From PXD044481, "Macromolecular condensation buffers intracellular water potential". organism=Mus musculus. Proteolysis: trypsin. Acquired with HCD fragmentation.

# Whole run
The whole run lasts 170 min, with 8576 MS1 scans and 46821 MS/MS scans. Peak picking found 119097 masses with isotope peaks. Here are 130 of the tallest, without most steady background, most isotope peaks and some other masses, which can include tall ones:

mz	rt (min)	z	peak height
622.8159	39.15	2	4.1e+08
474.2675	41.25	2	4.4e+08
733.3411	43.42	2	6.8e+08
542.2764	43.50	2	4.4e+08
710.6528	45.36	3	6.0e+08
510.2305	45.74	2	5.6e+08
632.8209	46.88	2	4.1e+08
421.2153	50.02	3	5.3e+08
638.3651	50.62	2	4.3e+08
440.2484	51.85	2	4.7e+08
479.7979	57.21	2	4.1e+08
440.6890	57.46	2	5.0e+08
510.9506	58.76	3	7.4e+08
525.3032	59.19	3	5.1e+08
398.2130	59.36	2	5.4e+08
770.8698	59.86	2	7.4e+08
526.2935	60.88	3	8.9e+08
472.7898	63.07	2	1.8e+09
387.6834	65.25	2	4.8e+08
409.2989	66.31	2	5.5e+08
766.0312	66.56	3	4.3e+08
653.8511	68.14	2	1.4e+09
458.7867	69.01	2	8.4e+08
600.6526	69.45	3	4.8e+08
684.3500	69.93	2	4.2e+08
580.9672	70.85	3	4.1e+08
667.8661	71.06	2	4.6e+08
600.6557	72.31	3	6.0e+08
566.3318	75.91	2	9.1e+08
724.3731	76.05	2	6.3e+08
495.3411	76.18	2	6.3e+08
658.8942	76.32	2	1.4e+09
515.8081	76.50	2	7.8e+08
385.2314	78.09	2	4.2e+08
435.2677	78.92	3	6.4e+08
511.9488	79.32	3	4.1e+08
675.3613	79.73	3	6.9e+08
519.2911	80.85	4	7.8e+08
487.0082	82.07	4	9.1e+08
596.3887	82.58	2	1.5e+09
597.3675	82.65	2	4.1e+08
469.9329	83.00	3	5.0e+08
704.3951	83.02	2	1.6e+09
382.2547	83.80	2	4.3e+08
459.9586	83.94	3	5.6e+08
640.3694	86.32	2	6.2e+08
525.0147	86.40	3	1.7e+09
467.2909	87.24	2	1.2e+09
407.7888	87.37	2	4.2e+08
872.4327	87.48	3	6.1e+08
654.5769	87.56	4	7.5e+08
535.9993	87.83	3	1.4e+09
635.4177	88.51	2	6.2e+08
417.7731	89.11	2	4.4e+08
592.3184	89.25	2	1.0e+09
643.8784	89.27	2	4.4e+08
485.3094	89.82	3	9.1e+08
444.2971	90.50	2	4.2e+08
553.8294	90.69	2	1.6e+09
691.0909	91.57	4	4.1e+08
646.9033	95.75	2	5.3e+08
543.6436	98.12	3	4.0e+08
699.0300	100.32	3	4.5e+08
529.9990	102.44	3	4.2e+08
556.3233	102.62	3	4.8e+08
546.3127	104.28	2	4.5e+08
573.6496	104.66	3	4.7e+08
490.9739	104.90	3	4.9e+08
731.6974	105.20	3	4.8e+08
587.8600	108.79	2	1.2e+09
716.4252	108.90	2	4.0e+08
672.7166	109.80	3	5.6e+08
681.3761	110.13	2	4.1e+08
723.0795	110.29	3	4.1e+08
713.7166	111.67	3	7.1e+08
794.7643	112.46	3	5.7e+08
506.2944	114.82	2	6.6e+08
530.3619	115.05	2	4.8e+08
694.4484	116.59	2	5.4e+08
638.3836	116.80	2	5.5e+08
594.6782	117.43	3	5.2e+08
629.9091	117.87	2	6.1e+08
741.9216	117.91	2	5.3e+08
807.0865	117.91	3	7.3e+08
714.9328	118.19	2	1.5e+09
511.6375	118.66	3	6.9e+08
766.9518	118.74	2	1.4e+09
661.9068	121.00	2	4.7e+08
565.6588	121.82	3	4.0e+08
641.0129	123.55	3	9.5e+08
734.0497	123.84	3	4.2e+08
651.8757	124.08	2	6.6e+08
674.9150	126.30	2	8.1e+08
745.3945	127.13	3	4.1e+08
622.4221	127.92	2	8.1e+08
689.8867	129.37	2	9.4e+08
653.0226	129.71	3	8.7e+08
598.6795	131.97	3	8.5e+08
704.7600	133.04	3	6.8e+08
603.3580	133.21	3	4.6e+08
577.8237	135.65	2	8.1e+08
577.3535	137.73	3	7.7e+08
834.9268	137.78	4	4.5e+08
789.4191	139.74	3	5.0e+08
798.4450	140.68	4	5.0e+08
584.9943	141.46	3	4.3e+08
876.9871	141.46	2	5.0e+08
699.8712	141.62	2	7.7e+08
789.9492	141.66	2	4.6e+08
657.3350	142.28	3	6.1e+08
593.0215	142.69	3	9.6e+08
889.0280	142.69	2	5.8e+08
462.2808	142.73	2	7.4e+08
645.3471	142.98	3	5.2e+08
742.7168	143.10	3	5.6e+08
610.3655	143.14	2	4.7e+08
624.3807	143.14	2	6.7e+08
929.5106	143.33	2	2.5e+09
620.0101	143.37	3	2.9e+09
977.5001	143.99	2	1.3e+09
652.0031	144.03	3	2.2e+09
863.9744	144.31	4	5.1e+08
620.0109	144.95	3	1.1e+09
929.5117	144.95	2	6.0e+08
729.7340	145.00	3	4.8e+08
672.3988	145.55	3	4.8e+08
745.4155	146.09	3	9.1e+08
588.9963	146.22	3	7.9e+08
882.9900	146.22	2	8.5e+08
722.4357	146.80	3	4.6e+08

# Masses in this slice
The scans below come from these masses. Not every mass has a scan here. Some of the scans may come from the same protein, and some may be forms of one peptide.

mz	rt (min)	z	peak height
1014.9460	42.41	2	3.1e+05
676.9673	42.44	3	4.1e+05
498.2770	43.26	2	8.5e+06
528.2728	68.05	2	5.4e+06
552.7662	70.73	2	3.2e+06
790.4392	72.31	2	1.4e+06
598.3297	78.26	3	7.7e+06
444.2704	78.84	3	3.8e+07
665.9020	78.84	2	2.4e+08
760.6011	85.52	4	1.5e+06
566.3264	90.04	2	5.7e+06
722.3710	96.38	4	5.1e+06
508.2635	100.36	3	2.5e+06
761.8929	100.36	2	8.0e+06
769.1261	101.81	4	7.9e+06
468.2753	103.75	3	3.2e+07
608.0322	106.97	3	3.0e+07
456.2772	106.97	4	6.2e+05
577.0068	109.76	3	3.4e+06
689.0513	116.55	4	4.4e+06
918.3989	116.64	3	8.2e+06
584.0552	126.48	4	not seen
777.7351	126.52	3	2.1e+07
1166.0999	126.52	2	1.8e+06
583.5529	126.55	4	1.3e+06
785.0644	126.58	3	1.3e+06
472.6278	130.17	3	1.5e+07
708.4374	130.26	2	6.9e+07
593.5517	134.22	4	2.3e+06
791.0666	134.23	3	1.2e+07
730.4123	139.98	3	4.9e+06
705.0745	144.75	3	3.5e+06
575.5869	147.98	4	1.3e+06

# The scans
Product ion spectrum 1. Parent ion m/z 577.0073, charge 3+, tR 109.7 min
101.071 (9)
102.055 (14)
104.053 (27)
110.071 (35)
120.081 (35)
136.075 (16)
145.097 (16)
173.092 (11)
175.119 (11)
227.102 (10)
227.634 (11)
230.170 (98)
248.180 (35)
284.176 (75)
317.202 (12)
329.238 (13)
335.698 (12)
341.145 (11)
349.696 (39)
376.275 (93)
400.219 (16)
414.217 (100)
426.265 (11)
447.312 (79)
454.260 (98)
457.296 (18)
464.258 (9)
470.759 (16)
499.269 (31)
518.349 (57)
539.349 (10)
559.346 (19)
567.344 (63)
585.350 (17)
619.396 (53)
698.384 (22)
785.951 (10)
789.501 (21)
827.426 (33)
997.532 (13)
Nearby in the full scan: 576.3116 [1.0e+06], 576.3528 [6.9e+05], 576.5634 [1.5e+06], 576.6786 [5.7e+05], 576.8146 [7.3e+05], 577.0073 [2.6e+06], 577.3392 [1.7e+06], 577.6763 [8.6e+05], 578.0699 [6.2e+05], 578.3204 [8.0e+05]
Interpretation: (+229.16)-SHLMELGLTAAK(+229.16)
Confidence: 99%
Marked peaks:
376.275  y1+
447.312  y2+
518.349  y3+
619.396  y4+
789.501  y6+
317.202  b1+
454.260  b2+
227.634  b2++
567.344  b3+
284.176  b3++
698.384  b4+
349.696  b4++
827.426  b5+
414.217  b5++
470.759  b6++
997.532  b7+
499.269  b7++
426.265  a2+
539.349  a3+
145.097  internal TA-CO
173.092  internal TA
102.055  immonium E
104.053  immonium M
110.071  immonium H
230.170  tag ion

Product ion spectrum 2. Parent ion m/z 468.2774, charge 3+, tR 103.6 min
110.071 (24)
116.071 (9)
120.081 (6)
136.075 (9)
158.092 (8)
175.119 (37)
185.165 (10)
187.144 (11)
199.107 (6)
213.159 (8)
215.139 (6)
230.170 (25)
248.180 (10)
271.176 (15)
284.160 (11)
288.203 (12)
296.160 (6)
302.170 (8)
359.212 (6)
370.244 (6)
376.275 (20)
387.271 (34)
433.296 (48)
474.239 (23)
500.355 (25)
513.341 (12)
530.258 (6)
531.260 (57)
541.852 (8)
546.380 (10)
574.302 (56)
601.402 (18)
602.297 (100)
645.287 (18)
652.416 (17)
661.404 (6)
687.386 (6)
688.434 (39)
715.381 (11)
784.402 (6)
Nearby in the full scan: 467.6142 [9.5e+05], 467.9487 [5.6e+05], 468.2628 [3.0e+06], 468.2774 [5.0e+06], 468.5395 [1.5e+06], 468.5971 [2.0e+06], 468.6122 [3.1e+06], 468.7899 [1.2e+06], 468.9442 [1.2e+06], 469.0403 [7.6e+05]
Interpretation: (+229.16)-EDGAISTIVLR
Confidence: 90%
Marked peaks:
175.119  y1+
288.203  y2+
387.271  y3+
500.355  y4+
601.402  y5+
688.434  y6+
359.212  b1+
474.239  b2+
531.260  b3+
602.297  b4+
715.381  b5+
158.092  y1-NH3+
271.176  y2-NH3+
370.244  y3-NH3+
784.402  b6-H2O+
574.302  a4+
687.386  a5+
185.165  internal IV-CO
187.144  internal TI-CO
213.159  internal IV
215.139  internal TI
284.160  internal IST-H2O
302.170  internal IST
230.170  tag ion

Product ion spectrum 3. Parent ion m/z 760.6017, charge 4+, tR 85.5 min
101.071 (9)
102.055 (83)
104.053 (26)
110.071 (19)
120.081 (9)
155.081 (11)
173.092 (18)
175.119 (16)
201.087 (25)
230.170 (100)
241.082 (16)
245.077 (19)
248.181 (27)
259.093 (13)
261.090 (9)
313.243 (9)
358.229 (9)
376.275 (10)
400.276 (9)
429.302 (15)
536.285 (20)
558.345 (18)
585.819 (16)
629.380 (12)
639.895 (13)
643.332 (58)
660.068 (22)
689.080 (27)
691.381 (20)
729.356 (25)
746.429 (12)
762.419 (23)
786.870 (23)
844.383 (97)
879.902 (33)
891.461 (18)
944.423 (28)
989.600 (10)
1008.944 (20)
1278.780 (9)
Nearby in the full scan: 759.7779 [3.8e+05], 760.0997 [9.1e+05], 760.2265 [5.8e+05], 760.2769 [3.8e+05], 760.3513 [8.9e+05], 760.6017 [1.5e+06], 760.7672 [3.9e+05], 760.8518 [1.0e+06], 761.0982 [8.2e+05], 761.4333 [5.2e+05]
Interpretation: (+229.16)-LERENAEVDGDDDAEEMEAK(+229.16)AED picked at isotope +1
Confidence: 99%
Marked peaks:
691.381  y4+
762.419  y5+
891.461  y6+
536.285  b7++
585.819  b8++
643.332  b9++
729.356  b11++
786.870  b12++
844.383  b13++
879.902  b14++
944.423  b15++
1008.944  b16++
245.077  y2-H2O+
173.092  internal AE-CO
201.087  internal AE
241.082  internal EE-H2O
259.093  internal EE
261.090  internal EM
429.302  internal AK(+229.16)
558.345  internal EAK(+229.16)
629.380  internal EAK(+229.16)A
102.055  immonium E
104.053  immonium M
230.170  tag ion

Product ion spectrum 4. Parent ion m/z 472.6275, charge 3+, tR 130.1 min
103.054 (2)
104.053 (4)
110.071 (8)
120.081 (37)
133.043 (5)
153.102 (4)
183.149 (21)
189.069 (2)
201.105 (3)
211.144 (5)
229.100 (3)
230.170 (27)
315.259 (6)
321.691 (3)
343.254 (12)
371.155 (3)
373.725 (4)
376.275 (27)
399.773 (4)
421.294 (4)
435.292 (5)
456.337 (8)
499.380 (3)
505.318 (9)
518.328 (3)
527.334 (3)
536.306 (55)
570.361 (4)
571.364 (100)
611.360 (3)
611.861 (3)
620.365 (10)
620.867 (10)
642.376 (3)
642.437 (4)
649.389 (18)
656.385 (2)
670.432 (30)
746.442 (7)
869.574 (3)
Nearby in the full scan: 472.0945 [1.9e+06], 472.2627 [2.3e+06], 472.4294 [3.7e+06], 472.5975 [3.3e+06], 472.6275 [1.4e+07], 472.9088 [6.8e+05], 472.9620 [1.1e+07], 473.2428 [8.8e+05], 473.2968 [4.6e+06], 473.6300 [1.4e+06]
Interpretation: (+229.16)-ILDVPLC(+57.02)K(+229.16)
Confidence: 99%
Marked peaks:
376.275  y1+
536.306  y2+
649.389  y3+
746.442  y4+
373.725  y4++
343.254  b1+
456.337  b2+
571.364  b3+
670.432  b4+
315.259  a1+
642.437  a4+
183.149  internal PL-CO
211.144  internal PL
133.043  immonium C(cam)
230.170  tag ion

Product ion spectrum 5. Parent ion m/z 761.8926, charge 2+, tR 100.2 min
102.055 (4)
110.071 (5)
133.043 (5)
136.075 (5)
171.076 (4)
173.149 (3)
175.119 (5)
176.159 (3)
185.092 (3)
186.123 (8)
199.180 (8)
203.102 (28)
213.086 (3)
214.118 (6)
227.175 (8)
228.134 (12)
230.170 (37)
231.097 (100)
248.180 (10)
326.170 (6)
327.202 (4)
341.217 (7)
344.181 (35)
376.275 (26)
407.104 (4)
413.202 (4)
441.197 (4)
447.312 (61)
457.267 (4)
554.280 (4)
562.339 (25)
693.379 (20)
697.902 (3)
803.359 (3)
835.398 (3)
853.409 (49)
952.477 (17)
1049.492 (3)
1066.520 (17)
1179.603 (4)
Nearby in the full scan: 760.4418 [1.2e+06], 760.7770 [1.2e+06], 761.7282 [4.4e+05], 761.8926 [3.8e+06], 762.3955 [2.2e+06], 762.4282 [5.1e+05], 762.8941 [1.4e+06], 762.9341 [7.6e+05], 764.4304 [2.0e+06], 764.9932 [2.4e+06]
Interpretation: TELLNVC(+57.02)MDAK(+229.16)
Confidence: 99%
Marked peaks:
376.275  y1+
447.312  y2+
562.339  y3+
693.379  y4+
853.409  y5+
952.477  y6+
1066.520  y7+
1179.603  y8+
231.097  b2+
344.181  b3+
457.267  b4+
835.398  y5-H2O+
1049.492  y7-NH3+
213.086  b2-H2O+
326.170  b3-H2O+
554.280  b5-NH3+
203.102  a2+
186.123  internal NV-CO
199.180  internal LL-CO
214.118  internal NV
227.175  internal LL
228.134  internal LN
327.202  internal LNV
341.217  internal LLN
407.104  internal C(+57.02)MD
102.055  immonium E
133.043  immonium C(cam)
230.170  tag ion

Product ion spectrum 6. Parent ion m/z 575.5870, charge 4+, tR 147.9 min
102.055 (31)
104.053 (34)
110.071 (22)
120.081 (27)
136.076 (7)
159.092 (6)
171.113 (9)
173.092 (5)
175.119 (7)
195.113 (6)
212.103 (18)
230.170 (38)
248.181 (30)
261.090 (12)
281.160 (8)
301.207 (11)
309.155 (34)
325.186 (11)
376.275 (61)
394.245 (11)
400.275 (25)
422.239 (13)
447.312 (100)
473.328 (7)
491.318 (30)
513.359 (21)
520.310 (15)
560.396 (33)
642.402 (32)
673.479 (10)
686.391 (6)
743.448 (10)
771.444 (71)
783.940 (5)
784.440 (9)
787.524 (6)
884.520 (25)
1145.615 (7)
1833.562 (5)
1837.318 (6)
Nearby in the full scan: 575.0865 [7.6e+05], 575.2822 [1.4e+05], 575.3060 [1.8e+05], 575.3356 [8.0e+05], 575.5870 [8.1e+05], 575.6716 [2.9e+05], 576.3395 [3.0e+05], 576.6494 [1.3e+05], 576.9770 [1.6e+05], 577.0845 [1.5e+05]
Interpretation: (+229.16)-AVLEELMEATPPNLLAK(+229.16) picked at isotope +2
Confidence: 99%
Marked peaks:
376.275  y1+
447.312  y2+
560.396  y3+
673.479  y4+
787.524  y5+
491.318  y7++
301.207  b1+
400.275  b2+
513.359  b3+
642.402  b4+
771.444  b5+
884.520  b6+
743.448  a5+
173.092  internal AT
195.113  internal PP
212.103  internal PN
261.090  internal ME
309.155  internal PPN
325.186  internal PNL
422.239  internal PPNL
102.055  immonium E
104.053  immonium M
230.170  tag ion

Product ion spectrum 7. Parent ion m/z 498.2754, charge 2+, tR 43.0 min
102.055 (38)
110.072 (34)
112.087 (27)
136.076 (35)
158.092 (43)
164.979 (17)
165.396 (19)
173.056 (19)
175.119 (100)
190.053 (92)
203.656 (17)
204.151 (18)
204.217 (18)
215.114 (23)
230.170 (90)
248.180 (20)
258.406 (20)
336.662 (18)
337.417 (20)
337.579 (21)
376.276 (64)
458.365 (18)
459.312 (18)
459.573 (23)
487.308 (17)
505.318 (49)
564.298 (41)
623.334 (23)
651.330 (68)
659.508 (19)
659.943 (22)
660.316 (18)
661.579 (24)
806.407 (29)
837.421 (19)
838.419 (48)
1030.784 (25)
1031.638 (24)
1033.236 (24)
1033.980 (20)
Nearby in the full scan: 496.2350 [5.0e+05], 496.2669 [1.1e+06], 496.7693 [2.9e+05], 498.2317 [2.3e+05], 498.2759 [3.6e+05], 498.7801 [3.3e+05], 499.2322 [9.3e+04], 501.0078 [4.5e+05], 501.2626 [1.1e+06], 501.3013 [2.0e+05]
Interpretation: (+229.16)-GYNSIGR
Confidence: 55%
Marked peaks:
175.119  y1+
564.298  b3+
651.330  b4+
158.092  y1-NH3+
215.114  y2-NH3+
623.334  a4+
112.087  immonium R-NH3
136.076  immonium Y
230.170  tag ion

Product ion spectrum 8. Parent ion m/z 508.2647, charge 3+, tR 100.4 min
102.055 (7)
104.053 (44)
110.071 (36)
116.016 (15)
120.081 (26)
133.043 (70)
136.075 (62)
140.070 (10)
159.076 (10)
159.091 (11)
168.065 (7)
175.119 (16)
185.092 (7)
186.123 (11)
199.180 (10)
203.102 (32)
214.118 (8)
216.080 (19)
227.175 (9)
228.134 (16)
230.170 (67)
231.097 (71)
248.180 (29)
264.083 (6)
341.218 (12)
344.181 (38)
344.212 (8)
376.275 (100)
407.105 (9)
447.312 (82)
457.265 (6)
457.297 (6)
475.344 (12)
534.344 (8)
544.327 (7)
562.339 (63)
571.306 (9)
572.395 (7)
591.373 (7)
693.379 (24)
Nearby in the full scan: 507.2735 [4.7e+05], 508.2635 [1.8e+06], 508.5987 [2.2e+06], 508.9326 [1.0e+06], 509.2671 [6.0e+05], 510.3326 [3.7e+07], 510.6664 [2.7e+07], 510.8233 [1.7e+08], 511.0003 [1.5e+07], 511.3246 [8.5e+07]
The same neutral mass as scan 5, in a different charge state and at about the same time. Shared peaks include that scan's b2+, b3+, b4+, y1+, y2+, y3+ and y4+.
Interpretation: TELLNVC(+57.02)MDAK(+229.16)
Confidence: 99%
Marked peaks:
376.275  y1+
447.312  y2+
562.339  y3+
693.379  y4+
231.097  b2+
344.181  b3+
457.265  b4+
571.306  b5+
544.327  y3-H2O+
203.102  a2+
186.123  internal NV-CO
199.180  internal LL-CO
214.118  internal NV
227.175  internal LL
228.134  internal LN
341.218  internal LLN
407.105  internal C(+57.02)MD
102.055  immonium E
104.053  immonium M
133.043  immonium C(cam)
230.170  tag ion

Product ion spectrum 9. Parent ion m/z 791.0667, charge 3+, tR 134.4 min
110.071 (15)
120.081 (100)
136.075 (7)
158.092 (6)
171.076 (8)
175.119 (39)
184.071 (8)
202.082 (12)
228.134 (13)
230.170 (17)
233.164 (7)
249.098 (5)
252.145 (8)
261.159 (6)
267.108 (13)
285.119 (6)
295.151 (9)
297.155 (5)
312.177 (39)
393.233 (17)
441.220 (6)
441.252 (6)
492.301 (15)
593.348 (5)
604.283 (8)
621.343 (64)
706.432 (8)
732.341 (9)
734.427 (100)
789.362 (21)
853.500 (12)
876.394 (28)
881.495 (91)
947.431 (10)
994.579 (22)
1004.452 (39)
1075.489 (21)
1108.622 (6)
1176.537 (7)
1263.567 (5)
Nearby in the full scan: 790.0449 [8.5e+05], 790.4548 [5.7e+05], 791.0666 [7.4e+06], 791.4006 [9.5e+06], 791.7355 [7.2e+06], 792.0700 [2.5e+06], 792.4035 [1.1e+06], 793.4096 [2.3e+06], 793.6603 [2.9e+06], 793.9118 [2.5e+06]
Interpretation: (+229.16)-YVELFLNSTAGASGGAYEHR
Confidence: 99%
Marked peaks:
175.119  y1+
312.177  y2+
441.220  y3+
604.283  y4+
732.341  y6+
789.362  y7+
876.394  y8+
947.431  y9+
1004.452  y10+
1075.489  y11+
1176.537  y12+
1263.567  y13+
393.233  b1+
492.301  b2+
621.343  b3+
734.427  b4+
881.495  b5+
994.579  b6+
1108.622  b7+
158.092  y1-NH3+
295.151  y2-NH3+
593.348  a3+
706.432  a4+
853.500  a5+
184.071  internal NS-H2O
202.082  internal NS
228.134  internal LN
233.164  internal LF-CO
249.098  internal EH-H2O
261.159  internal LF
267.108  internal EH
110.071  immonium H
120.081  immonium F
136.075  immonium Y
230.170  tag ion

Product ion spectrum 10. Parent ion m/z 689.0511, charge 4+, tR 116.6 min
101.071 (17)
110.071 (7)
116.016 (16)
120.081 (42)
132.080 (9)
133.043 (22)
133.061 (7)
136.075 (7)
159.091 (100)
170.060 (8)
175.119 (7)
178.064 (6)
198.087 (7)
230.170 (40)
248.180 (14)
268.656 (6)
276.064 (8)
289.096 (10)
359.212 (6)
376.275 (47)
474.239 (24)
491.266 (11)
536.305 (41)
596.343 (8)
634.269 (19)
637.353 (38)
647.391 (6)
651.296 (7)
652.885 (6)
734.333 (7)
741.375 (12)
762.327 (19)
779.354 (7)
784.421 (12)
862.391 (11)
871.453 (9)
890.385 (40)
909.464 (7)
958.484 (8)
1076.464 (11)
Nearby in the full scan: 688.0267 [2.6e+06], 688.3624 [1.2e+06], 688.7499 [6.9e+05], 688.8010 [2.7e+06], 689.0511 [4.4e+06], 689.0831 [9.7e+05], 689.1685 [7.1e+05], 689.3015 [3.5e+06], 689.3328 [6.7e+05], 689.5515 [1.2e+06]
Interpretation: (+229.16)-EDC(+57.02)QQWWEDC(+57.02)QSSFTC(+57.02)K(+229.16) picked at isotope +1
Confidence: 99%
Marked peaks:
376.275  y1+
536.305  y2+
268.656  y2++
637.353  y3+
784.421  y4+
871.453  y5+
958.484  y6+
359.212  b1+
474.239  b2+
634.269  b3+
762.327  b4+
890.385  b5+
1076.464  b6+
734.333  a4+
862.391  a5+
276.064  internal DC(+57.02)
289.096  internal C(+57.02)Q
101.071  immonium Q
120.081  immonium F
133.043  immonium C(cam)
159.091  immonium W
230.170  tag ion

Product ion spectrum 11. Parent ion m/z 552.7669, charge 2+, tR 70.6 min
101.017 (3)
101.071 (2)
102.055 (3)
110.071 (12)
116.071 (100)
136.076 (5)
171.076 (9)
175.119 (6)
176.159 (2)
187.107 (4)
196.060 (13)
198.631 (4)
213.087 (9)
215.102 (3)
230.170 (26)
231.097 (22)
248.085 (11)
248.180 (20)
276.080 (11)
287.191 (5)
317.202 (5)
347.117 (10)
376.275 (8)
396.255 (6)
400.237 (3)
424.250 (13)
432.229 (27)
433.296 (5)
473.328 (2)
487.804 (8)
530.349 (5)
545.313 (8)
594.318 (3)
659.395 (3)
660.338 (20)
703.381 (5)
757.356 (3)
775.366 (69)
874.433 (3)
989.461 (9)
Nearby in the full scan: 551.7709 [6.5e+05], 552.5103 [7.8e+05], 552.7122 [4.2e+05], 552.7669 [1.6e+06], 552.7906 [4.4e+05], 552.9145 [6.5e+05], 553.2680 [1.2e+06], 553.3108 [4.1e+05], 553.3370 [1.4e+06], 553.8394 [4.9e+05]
Interpretation: (+229.16)-SDLDDVDP
Confidence: 99%
Marked peaks:
116.071  y1+
231.097  y2+
317.202  b1+
432.229  b2+
545.313  b3+
660.338  b4+
775.366  b5+
874.433  b6+
989.461  b7+
213.087  y2-H2O+
757.356  b5-H2O+
187.107  internal DV-CO
215.102  internal DV
230.170  tag ion

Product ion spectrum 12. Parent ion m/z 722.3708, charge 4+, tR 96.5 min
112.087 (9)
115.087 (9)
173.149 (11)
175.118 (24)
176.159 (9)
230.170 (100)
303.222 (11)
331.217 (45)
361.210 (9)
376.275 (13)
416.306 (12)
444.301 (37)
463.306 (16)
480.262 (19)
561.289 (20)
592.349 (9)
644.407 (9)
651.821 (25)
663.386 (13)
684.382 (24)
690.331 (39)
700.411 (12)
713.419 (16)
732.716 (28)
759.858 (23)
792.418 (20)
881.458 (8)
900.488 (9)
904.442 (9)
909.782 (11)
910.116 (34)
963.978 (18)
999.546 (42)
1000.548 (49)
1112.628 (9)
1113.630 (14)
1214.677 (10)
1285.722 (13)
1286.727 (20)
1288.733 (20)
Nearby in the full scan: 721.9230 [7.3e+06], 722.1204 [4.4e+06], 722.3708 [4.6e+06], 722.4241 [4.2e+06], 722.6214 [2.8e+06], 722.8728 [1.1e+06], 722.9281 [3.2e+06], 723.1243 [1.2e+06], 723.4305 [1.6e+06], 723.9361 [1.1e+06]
Interpretation: (+229.16)-MAEELRPMDTDK(+229.16)ESMAESK(+229.16) picked at isotope +1
Confidence: 99%
Marked peaks:
376.275  y1+
463.306  y2+
592.349  y3+
663.386  y4+
881.458  y6+
684.382  y8++
792.418  y10++
963.978  y13++
732.716  y15+++
361.210  b1+
561.289  b3+
690.331  b4+
480.262  b6++
651.821  b9++
759.858  b11++
112.087  immonium R-NH3
230.170  tag ion

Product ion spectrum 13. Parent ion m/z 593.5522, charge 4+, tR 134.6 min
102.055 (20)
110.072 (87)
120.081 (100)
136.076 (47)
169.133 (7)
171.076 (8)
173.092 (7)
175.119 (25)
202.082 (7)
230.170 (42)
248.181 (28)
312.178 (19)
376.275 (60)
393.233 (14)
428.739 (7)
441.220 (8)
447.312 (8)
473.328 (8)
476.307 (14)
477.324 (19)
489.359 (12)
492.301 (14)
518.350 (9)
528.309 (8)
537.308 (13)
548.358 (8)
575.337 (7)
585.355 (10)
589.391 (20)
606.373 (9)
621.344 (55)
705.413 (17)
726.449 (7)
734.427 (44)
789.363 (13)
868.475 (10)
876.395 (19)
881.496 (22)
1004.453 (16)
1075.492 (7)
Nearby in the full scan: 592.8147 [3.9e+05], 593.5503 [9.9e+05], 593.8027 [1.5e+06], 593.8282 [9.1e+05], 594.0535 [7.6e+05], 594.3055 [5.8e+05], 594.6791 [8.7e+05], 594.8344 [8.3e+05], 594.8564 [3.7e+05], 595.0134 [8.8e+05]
Same neutral mass as scan 9, in a different charge state and at about the same time. Recurring here: that scan's b5+, y1+, y2+, y3+, y7+, y8+, y10+ and y11+.
Interpretation: (+229.16)-YVELFLNSTAGASGGAYEHR
Confidence: 99%
Marked peaks:
175.119  y1+
312.178  y2+
441.220  y3+
789.363  y7+
876.395  y8+
1004.453  y10+
1075.492  y11+
393.233  b1+
492.301  b2+
621.344  b3+
734.427  b4+
881.496  b5+
173.092  internal TA
202.082  internal NS
102.055  immonium E
110.072  immonium H
120.081  immonium F
136.076  immonium Y
230.170  tag ion

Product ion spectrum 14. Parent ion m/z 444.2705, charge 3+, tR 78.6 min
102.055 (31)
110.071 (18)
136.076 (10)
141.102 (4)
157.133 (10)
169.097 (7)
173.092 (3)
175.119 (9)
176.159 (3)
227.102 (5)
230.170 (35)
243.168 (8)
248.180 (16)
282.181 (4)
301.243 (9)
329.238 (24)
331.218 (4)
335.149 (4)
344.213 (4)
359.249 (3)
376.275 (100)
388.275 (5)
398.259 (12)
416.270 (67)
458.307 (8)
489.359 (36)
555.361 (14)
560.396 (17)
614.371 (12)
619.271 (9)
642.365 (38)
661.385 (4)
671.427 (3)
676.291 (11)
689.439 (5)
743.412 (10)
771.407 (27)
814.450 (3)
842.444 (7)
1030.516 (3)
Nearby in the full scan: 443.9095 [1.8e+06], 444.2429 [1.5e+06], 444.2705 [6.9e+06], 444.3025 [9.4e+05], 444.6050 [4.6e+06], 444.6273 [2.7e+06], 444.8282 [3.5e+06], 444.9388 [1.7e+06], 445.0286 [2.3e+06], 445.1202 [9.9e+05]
Interpretation: (+229.16)-VSPEEAIK(+229.16)
Confidence: 99%
Marked peaks:
376.275  y1+
489.359  y2+
560.396  y3+
689.439  y4+
329.238  b1+
416.270  b2+
642.365  b4+
771.407  b5+
842.444  b6+
359.249  y1-NH3+
671.427  y4-H2O+
398.259  b2-H2O+
301.243  a1+
388.275  a2+
614.371  a4+
743.412  a5+
814.450  a6+
227.102  internal PE
102.055  immonium E
230.170  tag ion

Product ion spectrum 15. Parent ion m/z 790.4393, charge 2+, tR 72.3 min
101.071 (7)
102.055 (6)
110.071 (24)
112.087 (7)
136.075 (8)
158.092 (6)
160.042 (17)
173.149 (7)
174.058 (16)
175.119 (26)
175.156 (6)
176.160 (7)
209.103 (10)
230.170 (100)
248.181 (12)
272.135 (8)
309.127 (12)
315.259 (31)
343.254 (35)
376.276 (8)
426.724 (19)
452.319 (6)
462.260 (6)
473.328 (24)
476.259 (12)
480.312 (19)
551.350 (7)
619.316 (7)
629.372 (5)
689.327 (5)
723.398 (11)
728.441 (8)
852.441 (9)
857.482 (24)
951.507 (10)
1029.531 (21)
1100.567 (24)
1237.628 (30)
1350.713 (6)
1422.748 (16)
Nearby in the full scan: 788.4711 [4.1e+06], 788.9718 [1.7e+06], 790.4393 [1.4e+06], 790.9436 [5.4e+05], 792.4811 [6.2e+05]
Interpretation: (+229.16)-IHAGDEVIQVNR
Confidence: 99%
Marked peaks:
175.119  y1+
629.372  y5+
728.441  y6+
857.482  y7+
1029.531  y9+
1100.567  y10+
1237.628  y11+
619.316  y11++
343.254  b1+
480.312  b2+
551.350  b3+
723.398  b5+
852.441  b6+
426.724  b6++
951.507  b7+
476.259  b7++
158.092  y1-NH3+
272.135  y2-NH3+
315.259  a1+
452.319  a2+
209.103  internal HA
101.071  immonium Q
102.055  immonium E
110.071  immonium H
112.087  immonium R-NH3
230.170  tag ion

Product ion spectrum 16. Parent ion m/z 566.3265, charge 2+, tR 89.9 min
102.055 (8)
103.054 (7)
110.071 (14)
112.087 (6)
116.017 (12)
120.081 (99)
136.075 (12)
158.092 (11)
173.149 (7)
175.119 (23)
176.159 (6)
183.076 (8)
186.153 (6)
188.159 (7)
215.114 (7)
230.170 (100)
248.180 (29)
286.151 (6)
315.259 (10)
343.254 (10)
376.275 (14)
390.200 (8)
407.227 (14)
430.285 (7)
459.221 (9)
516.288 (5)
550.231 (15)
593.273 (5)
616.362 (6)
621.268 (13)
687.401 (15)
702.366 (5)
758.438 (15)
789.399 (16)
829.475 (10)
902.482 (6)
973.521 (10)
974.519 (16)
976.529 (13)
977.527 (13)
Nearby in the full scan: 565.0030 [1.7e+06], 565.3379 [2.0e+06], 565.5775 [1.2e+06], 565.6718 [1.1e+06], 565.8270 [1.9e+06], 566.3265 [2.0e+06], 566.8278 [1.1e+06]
Interpretation: (+229.16)-LSWAAAAGR
Confidence: 99%
Marked peaks:
175.119  y1+
516.288  y6+
702.366  y7+
789.399  y8+
343.254  b1+
430.285  b2+
616.362  b3+
687.401  b4+
758.438  b5+
829.475  b6+
158.092  y1-NH3+
215.114  y2-NH3+
286.151  y3-NH3+
315.259  a1+
112.087  immonium R-NH3
230.170  tag ion

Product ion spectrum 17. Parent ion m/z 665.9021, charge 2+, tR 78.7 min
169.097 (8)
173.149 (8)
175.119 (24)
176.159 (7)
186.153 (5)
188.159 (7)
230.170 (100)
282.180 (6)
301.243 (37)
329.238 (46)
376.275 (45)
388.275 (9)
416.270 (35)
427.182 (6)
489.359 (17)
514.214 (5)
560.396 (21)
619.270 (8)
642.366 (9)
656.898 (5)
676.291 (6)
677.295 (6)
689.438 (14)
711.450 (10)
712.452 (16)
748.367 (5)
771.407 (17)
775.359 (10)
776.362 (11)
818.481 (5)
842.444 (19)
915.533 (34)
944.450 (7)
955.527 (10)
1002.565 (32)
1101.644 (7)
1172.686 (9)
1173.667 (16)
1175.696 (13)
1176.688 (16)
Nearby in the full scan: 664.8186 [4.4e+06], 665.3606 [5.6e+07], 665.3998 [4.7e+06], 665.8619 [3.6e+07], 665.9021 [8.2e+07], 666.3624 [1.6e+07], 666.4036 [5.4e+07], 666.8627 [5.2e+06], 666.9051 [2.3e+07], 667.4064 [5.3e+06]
The same neutral mass as scan 14, at another charge and at about the same time. The peaks in common include scan 14's b2+, b4+, b5+, b6+, y1+, y2+, y3+ and y4+.
Interpretation: (+229.16)-VSPEEAIK(+229.16)
Confidence: 99%
Marked peaks:
376.275  y1+
489.359  y2+
560.396  y3+
689.438  y4+
818.481  y5+
915.533  y6+
1002.565  y7+
329.238  b1+
416.270  b2+
642.366  b4+
771.407  b5+
842.444  b6+
955.527  b7+
301.243  a1+
388.275  a2+
656.898  p-H2O++
427.182  internal PEEA
230.170  tag ion
Further peaks fit a co-eluting peptide: (+229.16)-NC(+57.02)DGVPALVR, 2+, precursor 665.36. Ions: y1+ 175.119, b3+ 619.270, b4+ 676.291, y7+ 711.450, b5+ 775.359

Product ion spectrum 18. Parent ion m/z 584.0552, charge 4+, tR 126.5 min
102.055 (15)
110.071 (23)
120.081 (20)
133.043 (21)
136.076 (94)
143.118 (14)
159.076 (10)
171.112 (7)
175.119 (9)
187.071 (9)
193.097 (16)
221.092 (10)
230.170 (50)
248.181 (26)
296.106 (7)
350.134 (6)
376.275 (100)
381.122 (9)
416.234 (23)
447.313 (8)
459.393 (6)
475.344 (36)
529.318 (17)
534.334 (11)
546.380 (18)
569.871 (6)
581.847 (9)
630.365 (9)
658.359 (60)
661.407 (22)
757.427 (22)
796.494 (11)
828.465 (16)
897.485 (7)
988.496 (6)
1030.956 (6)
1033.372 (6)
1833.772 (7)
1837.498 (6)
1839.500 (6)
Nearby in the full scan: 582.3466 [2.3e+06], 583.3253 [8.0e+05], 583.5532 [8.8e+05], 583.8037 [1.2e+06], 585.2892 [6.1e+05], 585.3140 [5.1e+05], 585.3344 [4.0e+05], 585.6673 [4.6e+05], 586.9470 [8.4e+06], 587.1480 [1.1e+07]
Interpretation: (+229.16)-ADIEVAC(+57.02)YGYEGIDAVK(+229.16) picked at isotope +2
Confidence: 99%
Marked peaks:
376.275  y1+
475.344  y2+
546.380  y3+
661.407  y4+
416.234  b2+
529.318  b3+
658.359  b4+
757.427  b5+
828.465  b6+
988.496  b7+
630.365  a4+
143.118  internal VA-CO
159.076  internal EG-CO
171.112  internal VA
187.071  internal EG
193.097  internal YG-CO
221.092  internal YG
350.134  internal GYE
381.122  internal C(+57.02)YG
102.055  immonium E
133.043  immonium C(cam)
136.076  immonium Y
230.170  tag ion

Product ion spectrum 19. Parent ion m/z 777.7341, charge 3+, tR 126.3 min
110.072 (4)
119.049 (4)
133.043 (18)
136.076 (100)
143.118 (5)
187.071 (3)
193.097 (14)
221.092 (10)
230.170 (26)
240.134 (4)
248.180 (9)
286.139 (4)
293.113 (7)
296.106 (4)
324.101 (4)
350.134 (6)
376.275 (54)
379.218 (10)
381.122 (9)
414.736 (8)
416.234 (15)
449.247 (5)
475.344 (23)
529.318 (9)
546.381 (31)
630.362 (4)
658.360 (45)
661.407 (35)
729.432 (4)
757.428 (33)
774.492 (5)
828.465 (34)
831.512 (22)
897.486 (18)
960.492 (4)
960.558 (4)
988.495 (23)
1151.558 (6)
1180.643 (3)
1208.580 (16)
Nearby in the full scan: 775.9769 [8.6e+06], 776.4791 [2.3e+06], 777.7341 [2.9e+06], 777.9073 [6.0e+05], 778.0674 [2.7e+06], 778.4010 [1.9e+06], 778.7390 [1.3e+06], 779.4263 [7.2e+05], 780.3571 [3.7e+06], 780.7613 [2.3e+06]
Interpretation: (+229.16)-ADIEVAC(+57.02)YGYEGIDAVK(+229.16)
Confidence: 99%
Marked peaks:
376.275  y1+
475.344  y2+
546.381  y3+
661.407  y4+
774.492  y5+
831.512  y6+
960.558  y7+
1180.643  y9+
416.234  b2+
529.318  b3+
658.360  b4+
757.428  b5+
828.465  b6+
988.495  b7+
1151.558  b8+
1208.580  b9+
630.362  a4+
729.432  a5+
187.071  internal EG
193.097  internal YG-CO
221.092  internal YG
286.139  internal GID
293.113  internal YE
296.106  internal C(+57.02)Y-CO
324.101  internal C(+57.02)Y
350.134  internal GYE
381.122  internal C(+57.02)YG
133.043  immonium C(cam)
136.076  immonium Y
230.170  tag ion

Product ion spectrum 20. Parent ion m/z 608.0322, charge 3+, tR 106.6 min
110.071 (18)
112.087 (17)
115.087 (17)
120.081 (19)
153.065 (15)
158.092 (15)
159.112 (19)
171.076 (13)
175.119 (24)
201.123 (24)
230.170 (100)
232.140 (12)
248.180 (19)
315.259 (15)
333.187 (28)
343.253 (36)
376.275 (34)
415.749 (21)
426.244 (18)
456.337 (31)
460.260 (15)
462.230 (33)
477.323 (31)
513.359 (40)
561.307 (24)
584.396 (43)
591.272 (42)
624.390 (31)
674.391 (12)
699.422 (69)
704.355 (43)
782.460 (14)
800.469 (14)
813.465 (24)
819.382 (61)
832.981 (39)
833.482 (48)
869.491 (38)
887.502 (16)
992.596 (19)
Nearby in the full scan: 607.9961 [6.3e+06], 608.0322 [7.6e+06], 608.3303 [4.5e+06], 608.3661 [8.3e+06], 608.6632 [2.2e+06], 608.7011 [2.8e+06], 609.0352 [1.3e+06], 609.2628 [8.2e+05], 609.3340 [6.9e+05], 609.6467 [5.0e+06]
Interpretation: (+229.16)-TETIRPASIFTK(+229.16)
Confidence: 99%
Marked peaks:
376.275  y1+
477.323  y2+
624.390  y3+
992.596  y7+
460.260  b2+
561.307  b3+
674.391  b4+
415.749  b5++
813.465  b5-NH3+
112.087  immonium R-NH3
120.081  immonium F
230.170  tag ion

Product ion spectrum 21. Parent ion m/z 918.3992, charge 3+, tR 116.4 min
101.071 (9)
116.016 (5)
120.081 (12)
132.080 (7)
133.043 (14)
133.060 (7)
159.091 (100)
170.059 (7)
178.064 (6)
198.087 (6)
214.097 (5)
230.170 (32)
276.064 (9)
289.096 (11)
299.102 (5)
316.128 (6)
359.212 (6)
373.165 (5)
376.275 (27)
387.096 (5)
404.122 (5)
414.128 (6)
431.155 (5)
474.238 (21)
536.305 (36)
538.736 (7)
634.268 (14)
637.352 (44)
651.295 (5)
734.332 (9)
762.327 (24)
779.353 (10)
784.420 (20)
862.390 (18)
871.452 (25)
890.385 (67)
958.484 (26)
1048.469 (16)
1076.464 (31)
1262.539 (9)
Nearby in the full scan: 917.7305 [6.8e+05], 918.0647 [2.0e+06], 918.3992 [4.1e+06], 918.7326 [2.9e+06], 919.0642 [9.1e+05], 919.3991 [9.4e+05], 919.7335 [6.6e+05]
Interpretation: (+229.16)-EDC(+57.02)QQWWEDC(+57.02)QSSFTC(+57.02)K(+229.16) picked at isotope +1
Confidence: 99%
Marked peaks:
376.275  y1+
536.305  y2+
637.352  y3+
784.420  y4+
871.452  y5+
958.484  y6+
359.212  b1+
474.238  b2+
634.268  b3+
762.327  b4+
890.385  b5+
1076.464  b6+
1262.539  b7+
734.332  a4+
862.390  a5+
1048.469  a6+
276.064  internal DC(+57.02)
289.096  internal C(+57.02)Q
316.128  internal WE
373.165  internal WW
404.122  internal DC(+57.02)Q
431.155  internal WED
101.071  immonium Q
120.081  immonium F
133.043  immonium C(cam)
159.091  immonium W
230.170  tag ion

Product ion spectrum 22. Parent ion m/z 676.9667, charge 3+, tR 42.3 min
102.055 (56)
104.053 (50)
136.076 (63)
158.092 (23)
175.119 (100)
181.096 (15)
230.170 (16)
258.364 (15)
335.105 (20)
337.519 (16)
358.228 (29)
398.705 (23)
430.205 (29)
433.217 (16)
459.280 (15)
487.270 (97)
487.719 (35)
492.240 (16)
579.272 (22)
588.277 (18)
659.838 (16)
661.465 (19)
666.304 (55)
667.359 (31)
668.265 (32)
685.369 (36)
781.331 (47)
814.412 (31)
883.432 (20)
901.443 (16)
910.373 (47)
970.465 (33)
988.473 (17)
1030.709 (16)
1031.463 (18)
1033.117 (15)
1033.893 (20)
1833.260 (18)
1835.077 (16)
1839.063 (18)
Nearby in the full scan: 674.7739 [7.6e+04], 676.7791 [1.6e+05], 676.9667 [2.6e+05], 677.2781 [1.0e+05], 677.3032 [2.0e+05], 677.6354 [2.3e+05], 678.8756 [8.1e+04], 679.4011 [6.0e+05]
Interpretation: (+229.16)-QEPTESSMEDSSTTDR
Confidence: 99%
Marked peaks:
175.119  y1+
492.240  y4+
579.272  y5+
666.304  y6+
781.331  y7+
910.373  y8+
358.228  b1+
487.270  b2+
685.369  b4+
814.412  b5+
901.443  b6+
988.473  b7+
158.092  y1-NH3+
667.359  b4-H2O+
883.432  b6-H2O+
970.465  b7-H2O+
459.280  a2+
102.055  immonium E
104.053  immonium M
230.170  tag ion

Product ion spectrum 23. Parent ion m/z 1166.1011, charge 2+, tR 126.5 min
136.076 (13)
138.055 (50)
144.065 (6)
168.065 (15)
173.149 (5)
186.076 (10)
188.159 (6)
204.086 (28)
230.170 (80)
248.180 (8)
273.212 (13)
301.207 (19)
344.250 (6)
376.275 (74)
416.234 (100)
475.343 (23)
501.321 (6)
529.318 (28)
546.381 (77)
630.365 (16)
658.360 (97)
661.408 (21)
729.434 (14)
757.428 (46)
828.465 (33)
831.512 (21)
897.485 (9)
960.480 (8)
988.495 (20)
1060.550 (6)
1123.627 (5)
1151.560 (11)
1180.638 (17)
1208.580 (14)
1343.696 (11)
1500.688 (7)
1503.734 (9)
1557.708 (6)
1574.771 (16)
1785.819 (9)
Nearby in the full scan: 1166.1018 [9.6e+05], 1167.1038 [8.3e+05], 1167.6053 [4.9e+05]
Same neutral mass as scan 19, at another charge and at about the same time. Shared peaks include that scan's b8+, b9+, y1+, y2+, y3+, y4+, y6+ and y9+.
Interpretation: (+229.16)-ADIEVAC(+57.02)YGYEGIDAVK(+229.16)
Confidence: 99%
Marked peaks:
376.275  y1+
475.343  y2+
546.381  y3+
661.408  y4+
831.512  y6+
1123.627  y8+
1180.638  y9+
1343.696  y10+
1503.734  y11+
1574.771  y12+
301.207  b1+
416.234  b2+
529.318  b3+
658.360  b4+
757.428  b5+
828.465  b6+
988.495  b7+
1151.560  b8+
1208.580  b9+
1500.688  b11+
1557.708  b12+
1785.819  b14+
273.212  a1+
501.321  a3+
630.365  a4+
729.434  a5+
136.076  immonium Y
230.170  tag ion

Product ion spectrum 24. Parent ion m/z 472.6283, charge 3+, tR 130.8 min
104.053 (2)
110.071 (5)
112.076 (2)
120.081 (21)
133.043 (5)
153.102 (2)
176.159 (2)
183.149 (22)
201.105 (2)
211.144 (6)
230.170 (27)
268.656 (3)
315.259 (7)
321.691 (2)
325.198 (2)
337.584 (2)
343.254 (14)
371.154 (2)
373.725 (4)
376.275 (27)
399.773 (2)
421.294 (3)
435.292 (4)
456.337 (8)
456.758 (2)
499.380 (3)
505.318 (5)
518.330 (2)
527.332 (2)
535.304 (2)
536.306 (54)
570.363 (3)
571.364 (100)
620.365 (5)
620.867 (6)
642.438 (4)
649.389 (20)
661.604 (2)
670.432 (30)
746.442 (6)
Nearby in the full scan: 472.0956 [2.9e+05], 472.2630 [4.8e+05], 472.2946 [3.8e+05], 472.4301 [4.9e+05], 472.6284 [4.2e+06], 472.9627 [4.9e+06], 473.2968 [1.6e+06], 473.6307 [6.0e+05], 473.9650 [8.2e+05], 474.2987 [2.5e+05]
Same precursor as scan 4. Shared peaks include that scan's b2+, b3+, b4+, y1+, y2+, y3+, y4+ and y4++.
Interpretation: (+229.16)-ILDVPLC(+57.02)K(+229.16)
Confidence: 99%
Marked peaks:
376.275  y1+
536.306  y2+
268.656  y2++
649.389  y3+
325.198  y3++
746.442  y4+
373.725  y4++
343.254  b1+
456.337  b2+
571.364  b3+
670.432  b4+
315.259  a1+
642.438  a4+
183.149  internal PL-CO
211.144  internal PL
133.043  immonium C(cam)
230.170  tag ion

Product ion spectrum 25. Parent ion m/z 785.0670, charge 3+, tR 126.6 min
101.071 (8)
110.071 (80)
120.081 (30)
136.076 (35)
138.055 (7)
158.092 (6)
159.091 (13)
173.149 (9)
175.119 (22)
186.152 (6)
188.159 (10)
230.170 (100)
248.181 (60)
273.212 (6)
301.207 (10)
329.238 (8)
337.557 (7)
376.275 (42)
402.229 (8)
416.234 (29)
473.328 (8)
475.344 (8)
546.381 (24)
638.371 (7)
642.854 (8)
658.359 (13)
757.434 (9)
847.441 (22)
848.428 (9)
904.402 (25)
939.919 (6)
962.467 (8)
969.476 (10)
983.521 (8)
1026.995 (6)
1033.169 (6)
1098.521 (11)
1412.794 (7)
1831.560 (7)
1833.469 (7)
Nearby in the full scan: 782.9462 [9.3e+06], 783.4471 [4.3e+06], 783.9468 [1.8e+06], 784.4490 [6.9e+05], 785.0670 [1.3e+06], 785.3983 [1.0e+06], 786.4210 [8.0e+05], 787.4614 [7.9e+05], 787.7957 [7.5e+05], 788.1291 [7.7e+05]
Interpretation: (+229.16)-ADIEVAC(+57.02)YGYEGIDAVK(+229.16) + a sodium ion in place of a proton (+21.982 Da) (site open)
Confidence: 40%
Marked peaks:
376.275  y1+
475.344  y2+
546.381  y3+
969.476  y15++
1026.995  y16++
301.207  b1+
416.234  b2+
658.359  b4+
757.434  b5+
273.212  a1+
136.076  immonium Y
230.170  tag ion

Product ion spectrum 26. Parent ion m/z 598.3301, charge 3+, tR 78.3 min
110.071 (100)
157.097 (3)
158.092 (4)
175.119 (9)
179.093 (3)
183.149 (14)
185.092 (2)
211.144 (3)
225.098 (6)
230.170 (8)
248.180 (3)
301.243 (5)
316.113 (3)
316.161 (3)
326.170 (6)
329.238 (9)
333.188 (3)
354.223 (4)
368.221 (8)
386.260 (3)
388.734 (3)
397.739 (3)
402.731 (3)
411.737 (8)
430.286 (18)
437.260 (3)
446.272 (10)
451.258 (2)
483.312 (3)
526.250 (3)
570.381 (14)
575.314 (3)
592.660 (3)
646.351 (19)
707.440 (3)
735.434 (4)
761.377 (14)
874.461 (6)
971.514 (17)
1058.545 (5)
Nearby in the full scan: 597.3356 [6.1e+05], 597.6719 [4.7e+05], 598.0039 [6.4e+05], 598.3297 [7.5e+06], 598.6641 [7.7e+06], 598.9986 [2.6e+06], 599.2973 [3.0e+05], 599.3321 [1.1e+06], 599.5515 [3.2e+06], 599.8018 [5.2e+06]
Interpretation: (+229.16)-VTPAHSPIDAEIGTR
Confidence: 99%
Marked peaks:
175.119  y1+
333.188  y3+
446.272  y4+
575.314  y5+
646.351  y6+
761.377  y7+
874.461  y8+
971.514  y9+
1058.545  y10+
329.238  b1+
430.286  b2+
735.434  b5+
368.221  b5++
411.737  b6++
158.092  y1-NH3+
316.161  y3-NH3+
402.731  b6-H2O++
451.258  b7-H2O++
301.243  a1+
707.440  a5+
157.097  internal SP-CO
183.149  internal PI-CO
185.092  internal SP
211.144  internal PI
225.098  internal HS
316.113  internal DAE
326.170  internal PID
526.250  internal PIDAE
110.071  immonium H
230.170  tag ion

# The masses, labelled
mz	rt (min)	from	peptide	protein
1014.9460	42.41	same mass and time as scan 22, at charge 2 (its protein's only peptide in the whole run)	(+229.16)-QEPTESSMEDSSTTDR	Btaf1 (rests on one peptide)
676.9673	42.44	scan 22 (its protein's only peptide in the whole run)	(+229.16)-QEPTESSMEDSSTTDR	Btaf1 (rests on one peptide)
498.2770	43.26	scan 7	(+229.16)-GYNSIGR (uncertain)	Hnrnph1 (or a close relative), if the peptide is right
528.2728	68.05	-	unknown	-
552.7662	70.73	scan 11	(+229.16)-SDLDDVDP	Usp24
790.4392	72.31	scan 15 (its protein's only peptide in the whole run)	(+229.16)-IHAGDEVIQVNR	Cnksr3 (rests on one peptide)
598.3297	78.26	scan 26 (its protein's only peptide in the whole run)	(+229.16)-VTPAHSPIDAEIGTR	Vars2 (rests on one peptide)
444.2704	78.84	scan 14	(+229.16)-VSPEEAIK(+229.16)	Eif2s1
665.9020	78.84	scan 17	(+229.16)-VSPEEAIK(+229.16)	Eif2s1
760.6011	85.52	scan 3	(+229.16)-LERENAEVDGDDDAEEMEAK(+229.16)AED picked at isotope +1	Eif2s1
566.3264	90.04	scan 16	(+229.16)-LSWAAAAGR	Usp24
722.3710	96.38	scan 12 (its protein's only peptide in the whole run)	(+229.16)-MAEELRPMDTDK(+229.16)ESMAESK(+229.16) picked at isotope +1	Oga (rests on one peptide)
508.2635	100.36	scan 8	TELLNVC(+57.02)MDAK(+229.16)	Folr1
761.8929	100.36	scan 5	TELLNVC(+57.02)MDAK(+229.16)	Folr1
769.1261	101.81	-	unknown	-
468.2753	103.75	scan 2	(+229.16)-EDGAISTIVLR	Cct8
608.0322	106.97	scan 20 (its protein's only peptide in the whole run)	(+229.16)-TETIRPASIFTK(+229.16)	Cpt2 (rests on one peptide)
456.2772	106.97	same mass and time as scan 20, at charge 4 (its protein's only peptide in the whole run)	(+229.16)-TETIRPASIFTK(+229.16)	Cpt2 (rests on one peptide)
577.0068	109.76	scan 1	(+229.16)-SHLMELGLTAAK(+229.16)	Smg1
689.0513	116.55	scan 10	(+229.16)-EDC(+57.02)QQWWEDC(+57.02)QSSFTC(+57.02)K(+229.16) picked at isotope +1	Folr1
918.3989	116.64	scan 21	(+229.16)-EDC(+57.02)QQWWEDC(+57.02)QSSFTC(+57.02)K(+229.16) picked at isotope +1	Folr1
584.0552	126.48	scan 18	(+229.16)-ADIEVAC(+57.02)YGYEGIDAVK(+229.16) picked at isotope +2	Eif2s1
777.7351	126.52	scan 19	(+229.16)-ADIEVAC(+57.02)YGYEGIDAVK(+229.16)	Eif2s1
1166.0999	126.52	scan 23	(+229.16)-ADIEVAC(+57.02)YGYEGIDAVK(+229.16)	Eif2s1
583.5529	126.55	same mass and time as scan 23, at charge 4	(+229.16)-ADIEVAC(+57.02)YGYEGIDAVK(+229.16)	Eif2s1
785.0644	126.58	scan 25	(+229.16)-ADIEVAC(+57.02)YGYEGIDAVK(+229.16) + a sodium ion in place of a proton (+21.982 Da) (site open) (only a guess)	Eif2s1, if the peptide is right
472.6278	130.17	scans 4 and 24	(+229.16)-ILDVPLC(+57.02)K(+229.16)	Folr1
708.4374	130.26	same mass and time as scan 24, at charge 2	(+229.16)-ILDVPLC(+57.02)K(+229.16)	Folr1
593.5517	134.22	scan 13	(+229.16)-YVELFLNSTAGASGGAYEHR	Hnrnph1
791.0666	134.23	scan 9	(+229.16)-YVELFLNSTAGASGGAYEHR	Hnrnph1
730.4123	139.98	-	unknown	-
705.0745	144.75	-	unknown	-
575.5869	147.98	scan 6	(+229.16)-AVLEELMEATPPNLLAK(+229.16) picked at isotope +2	Smg1

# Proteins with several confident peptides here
- Scans 1 and 6: 2 peptides of Serine/threonine-protein kinase SMG1 (Smg1, Q8BKX6). These scans cover residues 1417-1428 and 2280-2296 of its 3658 residues.
- Scans 3, 14, 17, 18, 19 and 23: 3 peptides of Eukaryotic translation initiation factor 2 subunit 1 (Eif2s1, Q6ZWX6). These scans cover residues 90-97, 193-209 and 293-315 of its 315 residues. Scan 25 may belong here too.
- Scans 4, 5, 8, 10, 21 and 24: 3 peptides of Folate receptor alpha (Folr1, P35846). These scans cover residues 29-39 and 127-151 of its 255 residues.
- Scans 11 and 16: 2 peptides of Ubiquitin carboxyl-terminal hydrolase 24 (Usp24, B1AY13). These scans cover residues 1334-1342 and 2610-2617 of its 2617 residues.